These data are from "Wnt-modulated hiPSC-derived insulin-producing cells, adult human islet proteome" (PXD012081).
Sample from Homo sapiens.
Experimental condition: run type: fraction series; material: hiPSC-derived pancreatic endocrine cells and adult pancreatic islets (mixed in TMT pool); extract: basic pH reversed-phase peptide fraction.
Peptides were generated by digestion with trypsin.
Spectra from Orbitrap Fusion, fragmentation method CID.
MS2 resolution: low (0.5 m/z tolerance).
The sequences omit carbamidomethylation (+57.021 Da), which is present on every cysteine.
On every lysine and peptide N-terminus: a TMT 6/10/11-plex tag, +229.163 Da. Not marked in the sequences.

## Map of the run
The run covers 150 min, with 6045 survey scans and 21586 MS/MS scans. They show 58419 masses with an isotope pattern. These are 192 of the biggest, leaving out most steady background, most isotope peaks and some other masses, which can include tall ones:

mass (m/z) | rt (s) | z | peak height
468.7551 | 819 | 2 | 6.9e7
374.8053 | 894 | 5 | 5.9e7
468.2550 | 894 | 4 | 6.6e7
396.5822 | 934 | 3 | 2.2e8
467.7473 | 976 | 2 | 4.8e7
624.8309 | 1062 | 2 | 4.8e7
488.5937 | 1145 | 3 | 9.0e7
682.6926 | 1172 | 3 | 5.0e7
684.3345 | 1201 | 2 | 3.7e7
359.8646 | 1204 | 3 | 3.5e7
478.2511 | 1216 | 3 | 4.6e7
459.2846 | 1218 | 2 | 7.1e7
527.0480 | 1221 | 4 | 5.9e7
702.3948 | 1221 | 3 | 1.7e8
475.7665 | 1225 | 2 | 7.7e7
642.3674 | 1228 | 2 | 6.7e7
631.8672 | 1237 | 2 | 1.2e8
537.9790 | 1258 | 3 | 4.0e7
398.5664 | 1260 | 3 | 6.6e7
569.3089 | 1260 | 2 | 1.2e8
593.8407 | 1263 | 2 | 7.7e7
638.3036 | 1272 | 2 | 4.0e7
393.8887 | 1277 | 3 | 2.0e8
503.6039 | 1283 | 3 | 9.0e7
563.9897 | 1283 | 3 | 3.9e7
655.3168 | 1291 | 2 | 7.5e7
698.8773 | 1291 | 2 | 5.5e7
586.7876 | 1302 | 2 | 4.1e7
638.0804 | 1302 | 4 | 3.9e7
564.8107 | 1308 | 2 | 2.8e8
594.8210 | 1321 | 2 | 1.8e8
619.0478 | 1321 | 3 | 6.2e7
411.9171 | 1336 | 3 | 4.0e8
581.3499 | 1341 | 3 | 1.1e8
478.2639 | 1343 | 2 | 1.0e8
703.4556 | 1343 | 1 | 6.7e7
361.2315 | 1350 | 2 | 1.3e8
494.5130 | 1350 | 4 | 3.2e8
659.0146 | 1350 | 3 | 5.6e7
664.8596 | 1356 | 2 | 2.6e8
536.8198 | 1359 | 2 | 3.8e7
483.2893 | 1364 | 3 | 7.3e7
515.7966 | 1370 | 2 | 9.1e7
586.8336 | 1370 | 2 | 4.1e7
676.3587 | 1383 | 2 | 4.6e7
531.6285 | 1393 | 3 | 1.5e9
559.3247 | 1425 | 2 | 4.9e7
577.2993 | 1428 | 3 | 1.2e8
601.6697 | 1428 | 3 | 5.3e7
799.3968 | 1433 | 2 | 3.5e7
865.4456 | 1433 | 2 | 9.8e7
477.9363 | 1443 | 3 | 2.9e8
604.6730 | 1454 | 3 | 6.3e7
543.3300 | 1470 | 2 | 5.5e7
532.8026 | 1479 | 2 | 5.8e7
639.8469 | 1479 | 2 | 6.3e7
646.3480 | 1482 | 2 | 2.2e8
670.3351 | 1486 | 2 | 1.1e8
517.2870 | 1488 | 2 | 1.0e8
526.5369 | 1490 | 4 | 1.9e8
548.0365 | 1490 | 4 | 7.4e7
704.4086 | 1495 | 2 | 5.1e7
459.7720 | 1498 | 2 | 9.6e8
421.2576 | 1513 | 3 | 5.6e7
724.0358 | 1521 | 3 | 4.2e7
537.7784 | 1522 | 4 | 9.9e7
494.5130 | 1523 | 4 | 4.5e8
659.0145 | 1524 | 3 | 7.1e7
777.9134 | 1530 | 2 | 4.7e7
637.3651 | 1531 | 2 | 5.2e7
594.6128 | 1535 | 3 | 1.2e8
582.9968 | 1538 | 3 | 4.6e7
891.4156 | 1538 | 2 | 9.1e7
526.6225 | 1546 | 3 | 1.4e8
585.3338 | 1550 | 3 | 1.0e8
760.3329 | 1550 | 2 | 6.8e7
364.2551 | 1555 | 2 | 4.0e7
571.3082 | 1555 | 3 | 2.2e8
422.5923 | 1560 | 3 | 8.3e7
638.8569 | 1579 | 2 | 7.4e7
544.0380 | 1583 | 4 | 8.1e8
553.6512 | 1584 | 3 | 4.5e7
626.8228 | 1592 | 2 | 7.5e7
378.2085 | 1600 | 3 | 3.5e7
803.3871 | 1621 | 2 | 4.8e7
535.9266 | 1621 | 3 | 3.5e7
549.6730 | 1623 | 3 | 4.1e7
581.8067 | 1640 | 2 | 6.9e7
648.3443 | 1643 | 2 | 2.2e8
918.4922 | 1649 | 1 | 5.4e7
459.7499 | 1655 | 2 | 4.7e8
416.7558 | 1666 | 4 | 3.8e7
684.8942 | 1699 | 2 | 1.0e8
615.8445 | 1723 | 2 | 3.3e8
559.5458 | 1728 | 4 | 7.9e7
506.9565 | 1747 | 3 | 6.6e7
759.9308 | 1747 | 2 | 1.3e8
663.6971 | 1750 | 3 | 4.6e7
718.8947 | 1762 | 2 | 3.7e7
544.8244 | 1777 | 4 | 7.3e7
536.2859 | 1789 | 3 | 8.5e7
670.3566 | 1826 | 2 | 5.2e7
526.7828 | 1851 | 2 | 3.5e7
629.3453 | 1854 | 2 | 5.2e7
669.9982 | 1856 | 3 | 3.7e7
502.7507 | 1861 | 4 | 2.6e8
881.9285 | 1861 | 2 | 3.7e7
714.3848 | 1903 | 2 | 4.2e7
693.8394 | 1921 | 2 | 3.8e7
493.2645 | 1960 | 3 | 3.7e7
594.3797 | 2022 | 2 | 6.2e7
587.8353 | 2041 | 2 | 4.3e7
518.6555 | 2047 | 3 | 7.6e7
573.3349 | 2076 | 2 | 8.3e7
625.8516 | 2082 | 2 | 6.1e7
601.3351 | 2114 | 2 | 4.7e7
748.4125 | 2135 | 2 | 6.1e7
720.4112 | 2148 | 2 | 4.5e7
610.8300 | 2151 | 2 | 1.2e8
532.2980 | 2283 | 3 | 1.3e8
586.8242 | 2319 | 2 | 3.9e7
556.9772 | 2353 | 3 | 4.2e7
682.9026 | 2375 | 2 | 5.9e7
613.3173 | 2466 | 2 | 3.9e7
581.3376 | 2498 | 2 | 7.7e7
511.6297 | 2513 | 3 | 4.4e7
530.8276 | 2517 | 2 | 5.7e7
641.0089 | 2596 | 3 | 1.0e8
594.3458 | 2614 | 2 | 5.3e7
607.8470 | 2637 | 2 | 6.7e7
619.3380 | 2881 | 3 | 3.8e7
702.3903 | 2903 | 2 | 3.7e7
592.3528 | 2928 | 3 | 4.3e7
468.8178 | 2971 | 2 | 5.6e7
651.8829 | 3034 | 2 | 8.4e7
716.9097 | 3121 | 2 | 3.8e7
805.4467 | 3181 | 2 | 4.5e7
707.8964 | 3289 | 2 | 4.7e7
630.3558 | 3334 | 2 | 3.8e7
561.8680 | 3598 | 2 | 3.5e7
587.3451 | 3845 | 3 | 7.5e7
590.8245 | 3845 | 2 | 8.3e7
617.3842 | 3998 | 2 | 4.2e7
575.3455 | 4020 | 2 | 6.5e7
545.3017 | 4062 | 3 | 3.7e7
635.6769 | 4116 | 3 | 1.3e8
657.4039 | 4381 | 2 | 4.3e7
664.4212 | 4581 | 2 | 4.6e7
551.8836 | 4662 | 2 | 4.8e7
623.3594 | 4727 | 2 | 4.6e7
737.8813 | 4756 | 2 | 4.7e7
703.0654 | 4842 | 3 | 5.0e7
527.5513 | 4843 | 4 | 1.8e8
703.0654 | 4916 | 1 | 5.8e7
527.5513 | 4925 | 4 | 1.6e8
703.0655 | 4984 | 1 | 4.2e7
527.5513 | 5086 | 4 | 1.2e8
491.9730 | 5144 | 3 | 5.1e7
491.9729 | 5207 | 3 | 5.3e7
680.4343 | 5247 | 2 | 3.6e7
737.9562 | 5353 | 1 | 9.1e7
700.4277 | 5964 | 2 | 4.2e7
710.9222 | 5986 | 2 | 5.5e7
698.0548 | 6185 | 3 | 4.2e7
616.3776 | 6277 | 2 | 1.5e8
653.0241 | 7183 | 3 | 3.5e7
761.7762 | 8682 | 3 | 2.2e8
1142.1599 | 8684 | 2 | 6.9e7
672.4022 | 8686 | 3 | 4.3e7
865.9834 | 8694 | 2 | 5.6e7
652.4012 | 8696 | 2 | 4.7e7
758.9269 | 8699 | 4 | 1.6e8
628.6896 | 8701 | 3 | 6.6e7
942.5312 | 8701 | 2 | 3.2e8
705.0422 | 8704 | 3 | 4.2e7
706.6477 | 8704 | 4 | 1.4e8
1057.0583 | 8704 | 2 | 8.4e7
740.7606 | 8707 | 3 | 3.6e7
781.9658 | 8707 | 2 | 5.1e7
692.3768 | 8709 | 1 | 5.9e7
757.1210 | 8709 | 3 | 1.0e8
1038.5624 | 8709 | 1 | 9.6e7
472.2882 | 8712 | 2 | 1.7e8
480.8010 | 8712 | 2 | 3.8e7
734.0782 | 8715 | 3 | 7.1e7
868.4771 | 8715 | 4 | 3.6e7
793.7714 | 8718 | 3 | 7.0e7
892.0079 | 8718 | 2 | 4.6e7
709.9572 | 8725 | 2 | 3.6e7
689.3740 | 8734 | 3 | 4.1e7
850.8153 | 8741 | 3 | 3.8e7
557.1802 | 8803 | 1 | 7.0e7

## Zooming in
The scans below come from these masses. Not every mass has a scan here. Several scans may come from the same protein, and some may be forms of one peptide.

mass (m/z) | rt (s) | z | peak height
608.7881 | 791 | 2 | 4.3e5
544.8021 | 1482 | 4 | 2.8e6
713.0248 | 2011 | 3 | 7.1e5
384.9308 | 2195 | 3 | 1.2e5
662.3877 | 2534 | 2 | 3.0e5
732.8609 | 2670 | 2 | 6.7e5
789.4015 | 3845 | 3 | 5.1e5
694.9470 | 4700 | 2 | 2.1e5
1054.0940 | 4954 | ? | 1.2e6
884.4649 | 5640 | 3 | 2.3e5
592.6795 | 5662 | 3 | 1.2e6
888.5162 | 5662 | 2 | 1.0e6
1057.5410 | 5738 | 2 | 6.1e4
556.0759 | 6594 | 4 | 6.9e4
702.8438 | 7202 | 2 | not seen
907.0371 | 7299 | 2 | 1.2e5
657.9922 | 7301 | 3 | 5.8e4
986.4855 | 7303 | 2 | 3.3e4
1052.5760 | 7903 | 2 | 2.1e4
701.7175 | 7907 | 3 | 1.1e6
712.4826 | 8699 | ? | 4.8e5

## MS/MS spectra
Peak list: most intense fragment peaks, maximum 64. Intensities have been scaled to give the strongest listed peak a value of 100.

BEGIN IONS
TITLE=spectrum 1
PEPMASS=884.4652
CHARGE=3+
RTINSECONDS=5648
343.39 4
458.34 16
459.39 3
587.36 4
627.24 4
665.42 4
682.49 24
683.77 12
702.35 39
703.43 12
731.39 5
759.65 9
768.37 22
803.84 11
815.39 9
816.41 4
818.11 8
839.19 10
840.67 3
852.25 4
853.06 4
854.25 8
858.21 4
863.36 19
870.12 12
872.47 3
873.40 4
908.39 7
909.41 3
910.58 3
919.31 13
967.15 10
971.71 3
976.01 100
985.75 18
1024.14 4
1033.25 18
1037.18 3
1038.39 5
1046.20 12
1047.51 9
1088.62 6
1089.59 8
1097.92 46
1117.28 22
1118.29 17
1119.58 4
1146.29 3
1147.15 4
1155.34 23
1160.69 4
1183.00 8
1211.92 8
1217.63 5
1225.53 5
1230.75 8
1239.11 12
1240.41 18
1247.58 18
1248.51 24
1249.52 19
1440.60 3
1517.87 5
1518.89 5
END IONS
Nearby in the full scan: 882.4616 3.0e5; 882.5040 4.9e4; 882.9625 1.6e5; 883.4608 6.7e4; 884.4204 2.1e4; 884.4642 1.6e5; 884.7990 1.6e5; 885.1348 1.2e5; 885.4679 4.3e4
Plausible peptides: {"LDEDLCAAPANGGNVSRPPVTLR": "99%"}
Source protein: Poly(rC)-binding protein 4 (PCBP4, P57723)
Fragment matches:
m/z 682.49: y6
m/z 683.77: y13^2+
m/z 768.37: y15^2+ +PA
m/z 803.84: y16^2+ +A
m/z 839.19: y17^2+ +A
m/z 919.31: y18^2+ +C
m/z 976.01: y19^2+ +L
m/z 1033.25: y20^2+ +D
m/z 1097.92: y21^2+ +E
m/z 1155.34: y22^2+ +D
m/z 343.39: b1 +L
m/z 458.34: b2 +D
m/z 587.36: b3 +E
m/z 702.35: b4 +D
m/z 815.39: b5 +L
m/z 985.75: b17^2+
m/z 1183.00: b21^2+
m/z 1239.11: b22^2+ +L
m/z 665.42: y6-NH3
m/z 1517.87: y15-NH3
m/z 1024.14: y20-H2O^2+
m/z 1088.62: y21-H2O^2+
m/z 459.39: b2 isotope
m/z 703.43: b4 isotope
m/z 816.41: b5 isotope
m/z 1518.89: y15-NH3 isotope

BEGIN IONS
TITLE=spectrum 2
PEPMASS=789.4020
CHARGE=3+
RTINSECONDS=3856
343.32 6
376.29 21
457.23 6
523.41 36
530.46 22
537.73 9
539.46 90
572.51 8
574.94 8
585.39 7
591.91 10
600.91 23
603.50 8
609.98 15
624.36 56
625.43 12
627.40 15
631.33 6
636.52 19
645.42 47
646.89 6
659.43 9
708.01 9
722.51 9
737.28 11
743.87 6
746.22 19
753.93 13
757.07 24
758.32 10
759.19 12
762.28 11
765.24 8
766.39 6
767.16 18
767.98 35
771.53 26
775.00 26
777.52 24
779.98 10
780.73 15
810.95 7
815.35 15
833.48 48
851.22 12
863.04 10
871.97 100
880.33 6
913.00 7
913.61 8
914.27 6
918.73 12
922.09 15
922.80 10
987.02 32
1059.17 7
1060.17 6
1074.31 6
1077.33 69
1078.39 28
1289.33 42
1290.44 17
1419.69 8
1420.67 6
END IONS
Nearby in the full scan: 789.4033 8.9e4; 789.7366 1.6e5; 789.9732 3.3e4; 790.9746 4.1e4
Plausible peptides: {"SQDADSPGSSGAPENLTFK": "99%"}
Source protein: Afadin (AFDN, P55196)
Fragment matches:
m/z 376.29: y1 +K
m/z 523.41: y2 +F
m/z 624.36: y3 +T
m/z 737.28: y4 +L
m/z 851.22: y5 +N
m/z 1077.33: y7 +PE
m/z 539.46: y7^2+
m/z 574.94: y8^2+ +A
m/z 603.50: y9^2+ +G
m/z 646.89: y10^2+ +S
m/z 767.16: y13^2+ +PGS
m/z 810.95: y14^2+ +S
m/z 631.33: b4
m/z 746.22: b5 +D
m/z 1074.31: b9
m/z 537.73: b9^2+
m/z 609.98: b11^2+ +SG
m/z 1289.33: b12 +A
m/z 645.42: b12^2+
m/z 871.97: b16^2+
m/z 922.80: b17^2+ +T
m/z 1419.69: y12-NH3
m/z 600.91: b11-H2O^2+
m/z 863.04: b16-H2O^2+
m/z 987.02: b18-H2O^2+
m/z 815.35: b15^2+ or b6-H2O
m/z 833.48: b6 or y5-H2O
m/z 625.43: y3 isotope
m/z 1078.39: y7 isotope
m/z 1290.44: b12 isotope
m/z 1420.67: y12-NH3 isotope

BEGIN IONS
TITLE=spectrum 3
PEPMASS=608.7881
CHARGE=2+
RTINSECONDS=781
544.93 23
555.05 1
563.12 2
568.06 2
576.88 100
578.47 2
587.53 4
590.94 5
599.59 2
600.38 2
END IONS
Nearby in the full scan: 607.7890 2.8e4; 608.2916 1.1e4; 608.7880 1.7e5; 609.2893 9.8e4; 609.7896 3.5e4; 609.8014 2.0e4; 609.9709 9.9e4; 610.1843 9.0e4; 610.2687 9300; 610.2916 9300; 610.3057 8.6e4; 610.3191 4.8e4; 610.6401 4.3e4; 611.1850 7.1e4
Plausible peptides: {"LGCTM[Oxidation]SM[Oxidation]R": "60%"}
Source protein: Glutamyl-tRNA(Gln) amidotransferase subunit B, mitochondrial (GATB, O75879), if the peptide is right
Fragment matches: none

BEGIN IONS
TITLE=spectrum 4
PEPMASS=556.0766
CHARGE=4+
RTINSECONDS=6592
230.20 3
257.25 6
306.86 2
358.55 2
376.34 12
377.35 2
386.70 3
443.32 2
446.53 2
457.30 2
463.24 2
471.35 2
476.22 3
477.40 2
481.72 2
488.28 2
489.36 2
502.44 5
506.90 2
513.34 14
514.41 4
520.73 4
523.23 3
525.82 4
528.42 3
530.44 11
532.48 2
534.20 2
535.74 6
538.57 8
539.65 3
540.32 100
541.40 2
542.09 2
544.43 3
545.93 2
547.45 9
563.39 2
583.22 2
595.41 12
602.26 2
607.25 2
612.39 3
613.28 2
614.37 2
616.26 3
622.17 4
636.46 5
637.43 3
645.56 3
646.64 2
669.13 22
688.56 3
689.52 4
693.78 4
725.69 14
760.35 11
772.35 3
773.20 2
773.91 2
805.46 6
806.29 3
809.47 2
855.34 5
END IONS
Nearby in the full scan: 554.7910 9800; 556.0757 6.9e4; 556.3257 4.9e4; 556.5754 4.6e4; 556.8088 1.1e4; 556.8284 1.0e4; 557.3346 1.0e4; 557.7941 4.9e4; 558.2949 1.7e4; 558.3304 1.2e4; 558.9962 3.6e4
Plausible peptides: {"KM[Oxidation]VEINFLCVHK": "99%"}
Source protein: Glycylpeptide N-tetradecanoyltransferase 1 (NMT1, P30419) (or a close relative)
Fragment matches:
m/z 376.34: y1 +K
m/z 513.34: y2 +H
m/z 612.39: y3 +V
m/z 772.35: y4 +C
m/z 669.13: b7^2+
m/z 725.69: b8^2+ +L
m/z 595.41: b6^2+ or y3-NH3
m/z 377.35: y1 isotope
m/z 514.41: y2 isotope
m/z 773.20: y4 isotope

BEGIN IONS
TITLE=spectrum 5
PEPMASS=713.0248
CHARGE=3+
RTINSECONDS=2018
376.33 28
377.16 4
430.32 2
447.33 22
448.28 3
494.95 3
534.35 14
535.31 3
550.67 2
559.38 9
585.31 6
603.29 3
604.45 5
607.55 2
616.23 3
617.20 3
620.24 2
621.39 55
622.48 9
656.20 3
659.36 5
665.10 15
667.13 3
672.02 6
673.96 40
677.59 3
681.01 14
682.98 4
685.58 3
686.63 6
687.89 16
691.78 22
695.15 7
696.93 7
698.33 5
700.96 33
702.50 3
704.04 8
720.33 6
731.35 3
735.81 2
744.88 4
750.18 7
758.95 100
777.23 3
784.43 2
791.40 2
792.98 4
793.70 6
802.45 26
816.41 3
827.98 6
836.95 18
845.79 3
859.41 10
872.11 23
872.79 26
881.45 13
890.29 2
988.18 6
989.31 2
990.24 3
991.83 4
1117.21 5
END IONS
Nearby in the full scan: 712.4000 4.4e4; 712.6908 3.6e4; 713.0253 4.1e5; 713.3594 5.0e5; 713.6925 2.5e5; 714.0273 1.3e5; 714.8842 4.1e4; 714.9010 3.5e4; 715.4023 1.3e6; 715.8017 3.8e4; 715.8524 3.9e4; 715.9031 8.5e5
Plausible peptides: {"LCNNQEENDAVSSAK": "99%"}
Source protein: UPF0489 protein C5orf22 (C5orf22, Q49AR2)
Fragment matches:
m/z 376.33: y1 +K
m/z 447.33: y2 +A
m/z 534.35: y3 +S
m/z 621.39: y4 +S
m/z 791.40: y6 +AV
m/z 704.04: y11^2+
m/z 731.35: b4
m/z 859.41: b5 +Q
m/z 559.38: b7^2+ +EE
m/z 673.96: b9^2+ +ND
m/z 758.95: b11^2+ +AV
m/z 802.45: b12^2+ +S
m/z 881.45: b14^2+ +SA
m/z 430.32: y2-NH3
m/z 836.95: b13-H2O^2+
m/z 377.16: y1 isotope
m/z 448.28: y2 isotope
m/z 535.31: y3 isotope
m/z 622.48: y4 isotope

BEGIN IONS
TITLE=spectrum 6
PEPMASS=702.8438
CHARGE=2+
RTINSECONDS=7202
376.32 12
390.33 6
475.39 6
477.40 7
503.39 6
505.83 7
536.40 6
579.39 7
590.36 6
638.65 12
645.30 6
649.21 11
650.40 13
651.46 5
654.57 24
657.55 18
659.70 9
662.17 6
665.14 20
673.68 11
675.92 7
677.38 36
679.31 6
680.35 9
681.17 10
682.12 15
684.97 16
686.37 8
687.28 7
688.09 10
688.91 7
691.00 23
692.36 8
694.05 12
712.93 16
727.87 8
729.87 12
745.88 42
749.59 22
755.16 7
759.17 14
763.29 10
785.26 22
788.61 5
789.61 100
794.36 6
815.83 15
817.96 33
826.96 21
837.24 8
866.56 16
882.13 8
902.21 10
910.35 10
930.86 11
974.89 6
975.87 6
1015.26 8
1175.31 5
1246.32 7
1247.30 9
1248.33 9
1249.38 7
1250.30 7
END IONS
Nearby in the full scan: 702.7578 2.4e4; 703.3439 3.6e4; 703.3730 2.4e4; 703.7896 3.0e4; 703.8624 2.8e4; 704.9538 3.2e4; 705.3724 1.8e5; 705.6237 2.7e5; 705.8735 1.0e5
Plausible peptides: {"CIFLFCCR": "90%"}
Source protein: Programmed cell death protein 2 (PDCD2, Q16342)
Fragment matches:
m/z 902.21: y6
m/z 390.33: b1 +C
m/z 503.39: b2 +I
m/z 650.40: b3 +F
m/z 763.29: b4 +L
m/z 910.35: b5 +F
m/z 475.39: a2
m/z 694.05: p-H2O^2+
m/z 651.46: b3 isotope

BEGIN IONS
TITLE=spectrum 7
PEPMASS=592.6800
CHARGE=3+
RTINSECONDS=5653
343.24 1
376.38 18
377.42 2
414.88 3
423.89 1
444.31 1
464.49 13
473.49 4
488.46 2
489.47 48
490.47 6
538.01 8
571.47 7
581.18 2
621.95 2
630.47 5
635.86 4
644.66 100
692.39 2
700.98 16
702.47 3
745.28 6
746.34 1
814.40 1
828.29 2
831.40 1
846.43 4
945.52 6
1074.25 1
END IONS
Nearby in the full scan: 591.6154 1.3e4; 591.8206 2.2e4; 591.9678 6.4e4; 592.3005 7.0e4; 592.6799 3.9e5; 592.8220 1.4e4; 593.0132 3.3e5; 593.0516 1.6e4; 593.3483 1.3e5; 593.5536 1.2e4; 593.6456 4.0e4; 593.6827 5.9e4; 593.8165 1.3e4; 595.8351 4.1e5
Plausible peptides: {"AEDTVTVENVLK": "90%"}
Source protein: Carboxypeptidase B (CPB1, P15086)
Fragment matches:
m/z 376.38: y1 +K
m/z 489.47: y2 +L
m/z 702.47: y4 +NV
m/z 745.28: b5
m/z 846.43: b6 +T
m/z 945.52: b7 +V
m/z 473.49: b7^2+
m/z 538.01: b8^2+ +E
m/z 644.66: b10^2+ +NV
m/z 700.98: b11^2+ +L
m/z 571.47: y3-NH3
m/z 414.88: b6-H2O^2+
m/z 464.49: b7-H2O^2+
m/z 377.42: y1 isotope
m/z 490.47: y2 isotope
m/z 746.34: b5 isotope

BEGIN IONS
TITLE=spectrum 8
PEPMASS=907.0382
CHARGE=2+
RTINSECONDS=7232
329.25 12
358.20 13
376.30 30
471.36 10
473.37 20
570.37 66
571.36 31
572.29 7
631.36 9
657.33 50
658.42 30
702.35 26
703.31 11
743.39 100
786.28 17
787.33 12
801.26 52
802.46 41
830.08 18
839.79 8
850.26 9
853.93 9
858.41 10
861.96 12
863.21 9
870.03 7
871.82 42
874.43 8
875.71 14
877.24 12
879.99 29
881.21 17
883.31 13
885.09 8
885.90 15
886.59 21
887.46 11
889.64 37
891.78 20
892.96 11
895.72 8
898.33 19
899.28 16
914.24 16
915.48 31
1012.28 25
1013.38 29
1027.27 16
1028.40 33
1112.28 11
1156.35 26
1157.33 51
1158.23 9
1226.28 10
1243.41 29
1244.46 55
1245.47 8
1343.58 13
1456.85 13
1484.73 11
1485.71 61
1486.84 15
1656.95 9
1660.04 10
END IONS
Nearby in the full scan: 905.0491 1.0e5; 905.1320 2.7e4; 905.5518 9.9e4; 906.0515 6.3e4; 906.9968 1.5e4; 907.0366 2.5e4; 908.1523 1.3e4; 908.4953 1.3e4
Plausible peptides: {"QICAVILESPPK": "99%"}
Source protein: Poly(rC)-binding protein 4 (PCBP4, P57723)
Fragment matches:
m/z 376.30: y1 +K
m/z 473.37: y2 +P
m/z 570.37: y3 +P
m/z 657.33: y4 +S
m/z 786.28: y5 +E
m/z 358.20: b1 +Q
m/z 471.36: b2 +I
m/z 631.36: b3 +C
m/z 702.35: b4 +A
m/z 801.26: b5 +V
m/z 914.24: b6 +I
m/z 1156.35: b8 +LE
m/z 1243.41: b9 +S
m/z 571.36: y3 isotope
m/z 703.31: b4 isotope

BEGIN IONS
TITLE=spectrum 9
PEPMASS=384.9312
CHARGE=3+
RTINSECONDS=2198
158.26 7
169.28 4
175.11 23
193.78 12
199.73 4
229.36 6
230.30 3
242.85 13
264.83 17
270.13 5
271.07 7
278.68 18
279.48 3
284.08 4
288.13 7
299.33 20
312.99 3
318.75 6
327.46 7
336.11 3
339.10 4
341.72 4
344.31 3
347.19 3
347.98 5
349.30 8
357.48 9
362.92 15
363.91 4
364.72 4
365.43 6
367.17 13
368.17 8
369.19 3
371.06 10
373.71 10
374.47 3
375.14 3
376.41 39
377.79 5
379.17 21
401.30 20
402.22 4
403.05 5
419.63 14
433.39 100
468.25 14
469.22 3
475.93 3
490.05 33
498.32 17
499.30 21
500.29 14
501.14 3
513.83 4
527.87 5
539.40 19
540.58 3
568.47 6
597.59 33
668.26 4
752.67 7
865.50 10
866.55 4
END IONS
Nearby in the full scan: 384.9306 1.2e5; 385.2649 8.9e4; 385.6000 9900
Plausible peptides: {"RVAPVLIR": "99%"}
Source protein: Glycylpeptide N-tetradecanoyltransferase 1 (NMT1, P30419) (or a close relative)
Fragment matches:
m/z 175.11: y1 +R
m/z 288.13: y2 +I
m/z 401.30: y3 +L
m/z 597.59: y5 +PV
m/z 299.33: y5^2+
m/z 193.78: b1^2+ +R
m/z 278.68: b3^2+ +VA
m/z 327.46: b4^2+ +P
m/z 752.67: b5 +V
m/z 376.41: b5^2+
m/z 865.50: b6 +L
m/z 433.39: b6^2+
m/z 490.05: b7^2+ +I
m/z 468.25: b2-NH3
m/z 539.40: b3-NH3
m/z 379.17: p-H2O^3+
m/z 402.22: y3 isotope
m/z 469.22: b2-NH3 isotope
m/z 540.58: b3-NH3 isotope
m/z 866.55: b6 isotope

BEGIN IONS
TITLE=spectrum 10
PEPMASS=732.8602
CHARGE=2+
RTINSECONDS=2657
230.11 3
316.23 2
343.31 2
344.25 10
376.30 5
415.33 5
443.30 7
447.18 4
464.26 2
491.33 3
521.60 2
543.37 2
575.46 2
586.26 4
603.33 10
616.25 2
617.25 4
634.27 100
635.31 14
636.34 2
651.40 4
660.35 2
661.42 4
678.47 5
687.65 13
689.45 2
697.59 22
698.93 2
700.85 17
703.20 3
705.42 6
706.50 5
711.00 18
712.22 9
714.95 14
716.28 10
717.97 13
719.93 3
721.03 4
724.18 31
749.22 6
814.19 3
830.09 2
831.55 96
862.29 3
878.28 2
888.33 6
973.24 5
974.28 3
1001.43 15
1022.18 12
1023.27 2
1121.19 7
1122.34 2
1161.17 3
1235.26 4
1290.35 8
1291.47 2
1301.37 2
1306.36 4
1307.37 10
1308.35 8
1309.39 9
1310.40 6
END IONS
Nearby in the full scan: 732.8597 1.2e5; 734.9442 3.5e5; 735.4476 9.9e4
Plausible peptides: {"NVCIDGICER": "99%"}
Source protein: A disintegrin and metalloproteinase with thrombospondin motifs 16 (ADAMTS16, Q8TE57)
Fragment matches:
m/z 464.26: y3 +CER
m/z 634.27: y5 +GI
m/z 749.22: y6 +D
m/z 862.29: y7 +I
m/z 1022.18: y8 +C
m/z 344.25: b1 +N
m/z 443.30: b2 +V
m/z 603.33: b3 +C
m/z 716.28: b4 +I
m/z 831.55: b5 +D
m/z 888.33: b6 +G
m/z 1001.43: b7 +I
m/z 1290.35: b9 +CE
m/z 447.18: y3-NH3
m/z 616.25: y5-H2O
m/z 617.25: y5-NH3
m/z 586.26: b3-NH3
m/z 814.19: b5-NH3
m/z 316.23: a1
m/z 415.33: a2
m/z 724.18: p-H2O^2+
m/z 635.31: y5 isotope
m/z 1023.27: y8 isotope
m/z 1291.47: b9 isotope

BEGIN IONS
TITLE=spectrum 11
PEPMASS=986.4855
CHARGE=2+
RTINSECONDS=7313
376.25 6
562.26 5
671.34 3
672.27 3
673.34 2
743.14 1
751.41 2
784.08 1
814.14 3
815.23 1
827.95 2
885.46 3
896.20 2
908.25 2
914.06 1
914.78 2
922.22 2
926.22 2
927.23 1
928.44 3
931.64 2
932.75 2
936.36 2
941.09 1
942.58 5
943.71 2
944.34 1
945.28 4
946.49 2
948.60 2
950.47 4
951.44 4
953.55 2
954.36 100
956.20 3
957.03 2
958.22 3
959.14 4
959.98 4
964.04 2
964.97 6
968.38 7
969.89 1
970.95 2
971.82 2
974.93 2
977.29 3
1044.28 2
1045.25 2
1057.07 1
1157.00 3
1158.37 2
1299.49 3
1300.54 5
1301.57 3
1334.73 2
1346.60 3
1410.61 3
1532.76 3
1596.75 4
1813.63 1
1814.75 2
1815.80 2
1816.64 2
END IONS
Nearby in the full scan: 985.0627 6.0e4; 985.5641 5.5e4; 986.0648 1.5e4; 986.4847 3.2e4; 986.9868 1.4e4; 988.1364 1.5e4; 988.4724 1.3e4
Plausible peptides: {"GCDSYM[Oxidation]VYLFDK": "90%"}
Source protein: Inhibitor of nuclear factor kappa-B kinase subunit alpha (CHUK, O15111)
Fragment matches:
m/z 376.25: y1 +K
m/z 751.41: y4 +LFD
m/z 1410.61: y9
m/z 562.26: b3 +GCD
m/z 1596.75: b11

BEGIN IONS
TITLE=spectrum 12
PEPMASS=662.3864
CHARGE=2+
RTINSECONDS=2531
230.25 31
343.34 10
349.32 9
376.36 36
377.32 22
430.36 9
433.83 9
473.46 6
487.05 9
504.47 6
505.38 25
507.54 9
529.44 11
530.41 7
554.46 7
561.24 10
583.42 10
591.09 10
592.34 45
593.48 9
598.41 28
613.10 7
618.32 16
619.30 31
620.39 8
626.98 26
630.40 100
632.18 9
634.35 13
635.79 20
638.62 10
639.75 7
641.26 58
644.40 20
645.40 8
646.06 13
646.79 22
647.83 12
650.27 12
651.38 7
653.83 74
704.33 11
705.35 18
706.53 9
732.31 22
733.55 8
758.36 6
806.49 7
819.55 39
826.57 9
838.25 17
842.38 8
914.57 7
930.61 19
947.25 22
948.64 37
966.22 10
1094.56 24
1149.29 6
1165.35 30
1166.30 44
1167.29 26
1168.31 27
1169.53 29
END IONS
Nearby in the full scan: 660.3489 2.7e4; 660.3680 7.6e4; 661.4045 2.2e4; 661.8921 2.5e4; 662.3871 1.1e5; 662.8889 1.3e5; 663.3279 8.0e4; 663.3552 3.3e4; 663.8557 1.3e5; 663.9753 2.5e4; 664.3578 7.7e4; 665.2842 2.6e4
Plausible peptides: {"FQNISEK": "99%"}
Source protein: Protein FAN (NSMAF, Q92636)
Fragment matches:
m/z 376.36: y1 +K
m/z 592.34: y3 +SE
m/z 819.55: y5 +NI
m/z 377.32: b1 +F
m/z 619.30: b3 +QN
m/z 948.64: b6 +ISE
m/z 349.32: a1
m/z 505.38: b2 or y2
m/z 930.61: y6-NH3 or b6-H2O
m/z 653.83: p-H2O^2+
m/z 593.48: y3 isotope
m/z 620.39: b3 isotope

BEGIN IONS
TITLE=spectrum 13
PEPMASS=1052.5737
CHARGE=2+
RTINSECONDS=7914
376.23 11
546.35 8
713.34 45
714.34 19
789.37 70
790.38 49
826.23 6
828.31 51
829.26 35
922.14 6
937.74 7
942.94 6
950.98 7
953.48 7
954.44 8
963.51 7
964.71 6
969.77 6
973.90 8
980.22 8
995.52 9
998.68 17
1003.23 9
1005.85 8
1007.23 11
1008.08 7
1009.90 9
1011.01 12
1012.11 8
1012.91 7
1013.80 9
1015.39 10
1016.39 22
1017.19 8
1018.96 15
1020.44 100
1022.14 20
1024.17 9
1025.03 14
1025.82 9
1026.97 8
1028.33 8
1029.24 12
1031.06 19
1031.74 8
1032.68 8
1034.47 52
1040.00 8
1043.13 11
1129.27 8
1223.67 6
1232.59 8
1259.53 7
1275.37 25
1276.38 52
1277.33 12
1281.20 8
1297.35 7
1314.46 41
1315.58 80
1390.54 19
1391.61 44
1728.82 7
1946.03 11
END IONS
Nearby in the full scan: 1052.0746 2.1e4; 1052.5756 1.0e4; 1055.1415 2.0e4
Plausible peptides: {"RIVDDWANDGWGLK selected as M+1": "55%"}
Source protein: Calnexin (CANX, P27824), if the peptide is right
Fragment matches:
m/z 376.23: y1 +K
m/z 546.35: y3 +GL
m/z 789.37: y5 +GW
m/z 1275.37: y9
m/z 1390.54: y10 +D
m/z 713.34: b4
m/z 828.31: b5 +D
m/z 1314.46: b9
m/z 1297.35: b9-NH3
m/z 1043.13: p-H2O^2+

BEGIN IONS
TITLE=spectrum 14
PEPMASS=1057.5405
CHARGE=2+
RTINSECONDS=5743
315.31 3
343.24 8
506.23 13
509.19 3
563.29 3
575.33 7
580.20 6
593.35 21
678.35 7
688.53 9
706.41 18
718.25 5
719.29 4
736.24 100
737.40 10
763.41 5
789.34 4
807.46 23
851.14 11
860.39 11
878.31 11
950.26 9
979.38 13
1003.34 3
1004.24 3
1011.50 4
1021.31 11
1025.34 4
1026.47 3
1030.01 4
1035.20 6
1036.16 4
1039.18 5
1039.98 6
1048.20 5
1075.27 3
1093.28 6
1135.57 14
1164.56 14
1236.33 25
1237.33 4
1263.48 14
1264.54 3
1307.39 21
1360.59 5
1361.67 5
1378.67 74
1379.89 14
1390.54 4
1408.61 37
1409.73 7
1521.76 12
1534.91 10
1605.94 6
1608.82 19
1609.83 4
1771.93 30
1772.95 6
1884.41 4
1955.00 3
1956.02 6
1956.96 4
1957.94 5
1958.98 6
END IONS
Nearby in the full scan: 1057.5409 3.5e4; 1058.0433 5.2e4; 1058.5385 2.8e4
Plausible peptides: {"IYSITATNAVDGVASSCR": "99%"}
Source protein: Endosome/lysosome-associated apoptosis and autophagy regulator family member 2 (ELAPOR2, A8MWY0)
Fragment matches:
m/z 509.19: y4
m/z 580.20: y5 +A
m/z 736.24: y7 +GV
m/z 851.14: y8 +D
m/z 950.26: y9 +V
m/z 1021.31: y10 +A
m/z 1135.57: y11 +N
m/z 1236.33: y12 +T
m/z 1307.39: y13 +A
m/z 1408.61: y14 +T
m/z 1521.76: y15 +I
m/z 1608.82: y16 +S
m/z 1771.93: y17 +Y
m/z 343.24: b1 +I
m/z 506.23: b2 +Y
m/z 593.35: b3 +S
m/z 706.41: b4 +I
m/z 807.46: b5 +T
m/z 878.31: b6 +A
m/z 979.38: b7 +T
m/z 1164.56: b9 +NA
m/z 1263.48: b10 +V
m/z 1378.67: b11 +D
m/z 1534.91: b13 +GV
m/z 1605.94: b14 +A
m/z 563.29: y5-NH3
m/z 718.25: y7-H2O
m/z 1003.34: y10-H2O
m/z 1390.54: y14-H2O
m/z 575.33: b3-H2O
m/z 688.53: b4-H2O
m/z 789.34: b5-H2O
m/z 860.39: b6-H2O
m/z 1360.59: b11-H2O
m/z 315.31: a1
m/z 678.35: a4
m/z 737.40: y7 isotope
m/z 1237.33: y12 isotope
m/z 1264.54: b10 isotope
m/z 1409.73: y14 isotope
m/z 1609.83: y16 isotope
m/z 1772.95: y17 isotope

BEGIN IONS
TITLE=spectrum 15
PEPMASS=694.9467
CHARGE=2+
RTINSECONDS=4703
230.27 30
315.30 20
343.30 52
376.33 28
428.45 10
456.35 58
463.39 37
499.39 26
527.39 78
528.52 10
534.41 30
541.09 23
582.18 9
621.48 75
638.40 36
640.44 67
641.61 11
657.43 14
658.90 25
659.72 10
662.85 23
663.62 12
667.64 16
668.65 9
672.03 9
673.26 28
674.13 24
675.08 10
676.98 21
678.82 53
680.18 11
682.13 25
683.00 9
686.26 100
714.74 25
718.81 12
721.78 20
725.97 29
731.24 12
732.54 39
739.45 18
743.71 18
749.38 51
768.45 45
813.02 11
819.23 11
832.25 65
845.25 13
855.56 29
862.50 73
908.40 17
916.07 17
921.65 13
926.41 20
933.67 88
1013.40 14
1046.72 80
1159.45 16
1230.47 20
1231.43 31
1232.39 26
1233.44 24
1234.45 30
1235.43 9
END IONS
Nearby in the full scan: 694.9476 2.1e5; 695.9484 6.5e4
Plausible peptides: {"LLALQSASK": "99%"}
Source protein: Zinc finger C3H1 domain-containing protein (ZFC3H1, O60293)
Fragment matches:
m/z 376.33: y1 +K
m/z 463.39: y2 +S
m/z 534.41: y3 +A
m/z 621.48: y4 +S
m/z 749.38: y5 +Q
m/z 862.50: y6 +L
m/z 933.67: y7 +A
m/z 1046.72: y8 +L
m/z 343.30: b1 +L
m/z 456.35: b2 +L
m/z 527.39: b3 +A
m/z 640.44: b4 +L
m/z 768.45: b5 +Q
m/z 855.56: b6 +S
m/z 315.30: a1
m/z 428.45: a2
m/z 499.39: a3
m/z 686.26: p-H2O^2+
m/z 528.52: b3 isotope
m/z 641.61: b4 isotope

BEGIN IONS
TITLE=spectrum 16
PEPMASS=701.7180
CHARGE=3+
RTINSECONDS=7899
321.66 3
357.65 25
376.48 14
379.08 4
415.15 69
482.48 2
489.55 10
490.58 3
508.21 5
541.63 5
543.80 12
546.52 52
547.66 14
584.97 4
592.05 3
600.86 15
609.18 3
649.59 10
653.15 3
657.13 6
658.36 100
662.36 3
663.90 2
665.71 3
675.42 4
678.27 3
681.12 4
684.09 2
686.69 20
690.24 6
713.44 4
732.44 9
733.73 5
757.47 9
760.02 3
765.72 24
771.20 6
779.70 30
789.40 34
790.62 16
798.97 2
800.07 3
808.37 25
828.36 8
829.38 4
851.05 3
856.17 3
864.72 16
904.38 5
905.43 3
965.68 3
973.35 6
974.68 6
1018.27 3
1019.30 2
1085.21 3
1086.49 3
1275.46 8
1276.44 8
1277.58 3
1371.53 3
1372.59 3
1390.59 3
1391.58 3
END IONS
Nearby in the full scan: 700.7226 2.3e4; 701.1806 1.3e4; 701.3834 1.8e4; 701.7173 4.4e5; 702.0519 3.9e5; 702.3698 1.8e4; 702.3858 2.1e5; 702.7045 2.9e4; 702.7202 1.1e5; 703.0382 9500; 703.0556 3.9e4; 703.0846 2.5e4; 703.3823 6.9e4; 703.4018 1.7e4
Plausible peptides: {"RIVDDWANDGWGLK": "99%"}
Source protein: Calnexin (CANX, P27824)
Fragment matches:
m/z 376.48: y1 +K
m/z 489.55: y2 +L
m/z 546.52: y3 +G
m/z 732.44: y4 +W
m/z 789.40: y5 +G
m/z 904.38: y6 +D
m/z 1390.59: y10
m/z 713.44: b4
m/z 828.36: b5 +D
m/z 415.15: b5^2+
m/z 543.80: b7^2+ +WA
m/z 1371.53: b10 +NDG
m/z 779.70: b11^2+ +W
m/z 808.37: b12^2+ +G
m/z 864.72: b13^2+ +L
m/z 686.69: b10^2+ or y10-H2O^2+
m/z 490.58: y2 isotope
m/z 547.66: y3 isotope
m/z 829.38: b5 isotope
m/z 905.43: y6 isotope
m/z 1391.58: y10 isotope

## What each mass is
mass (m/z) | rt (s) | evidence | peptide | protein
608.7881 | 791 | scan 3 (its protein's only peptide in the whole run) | LGCTM[Oxidation]SM[Oxidation]R (uncertain) | GATB, if the peptide is right (rests on one peptide)
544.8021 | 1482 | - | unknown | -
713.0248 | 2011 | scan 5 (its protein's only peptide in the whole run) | LCNNQEENDAVSSAK | C5orf22 (rests on one peptide)
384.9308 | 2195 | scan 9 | RVAPVLIR | NMT1 (or a close relative)
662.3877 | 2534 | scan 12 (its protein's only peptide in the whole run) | FQNISEK | NSMAF (rests on one peptide)
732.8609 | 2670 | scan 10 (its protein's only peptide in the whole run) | NVCIDGICER | ADAMTS16 (rests on one peptide)
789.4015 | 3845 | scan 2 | SQDADSPGSSGAPENLTFK | AFDN
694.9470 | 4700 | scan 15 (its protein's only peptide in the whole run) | LLALQSASK | ZFC3H1 (rests on one peptide)
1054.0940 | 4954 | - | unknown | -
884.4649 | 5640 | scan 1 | LDEDLCAAPANGGNVSRPPVTLR | PCBP4
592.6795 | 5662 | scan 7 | AEDTVTVENVLK | CPB1
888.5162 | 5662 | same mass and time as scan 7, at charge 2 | AEDTVTVENVLK | CPB1
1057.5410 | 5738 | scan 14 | IYSITATNAVDGVASSCR | ELAPOR2
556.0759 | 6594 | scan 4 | KM[Oxidation]VEINFLCVHK | NMT1 (or a close relative)
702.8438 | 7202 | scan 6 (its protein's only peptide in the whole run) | CIFLFCCR | PDCD2 (rests on one peptide)
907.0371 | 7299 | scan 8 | QICAVILESPPK | PCBP4
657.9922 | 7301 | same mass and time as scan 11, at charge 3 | GCDSYM[Oxidation]VYLFDK | CHUK
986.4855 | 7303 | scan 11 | GCDSYM[Oxidation]VYLFDK | CHUK
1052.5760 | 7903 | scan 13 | RIVDDWANDGWGLK selected as M+1 (uncertain) | CANX, if the peptide is right
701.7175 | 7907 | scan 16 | RIVDDWANDGWGLK | CANX
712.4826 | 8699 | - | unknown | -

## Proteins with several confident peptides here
- Scans 1 and 8: 2 peptides of Poly(rC)-binding protein 4 (PCBP4, P57723). These scans cover residues 83-105 and 165-176 of its 403 residues.
- Scans 4 and 9: 2 peptides of Glycylpeptide N-tetradecanoyltransferase 1 (NMT1, P30419). These scans cover residues 241-252 and 258-265 of its 496 residues. Each could also come from a close relative.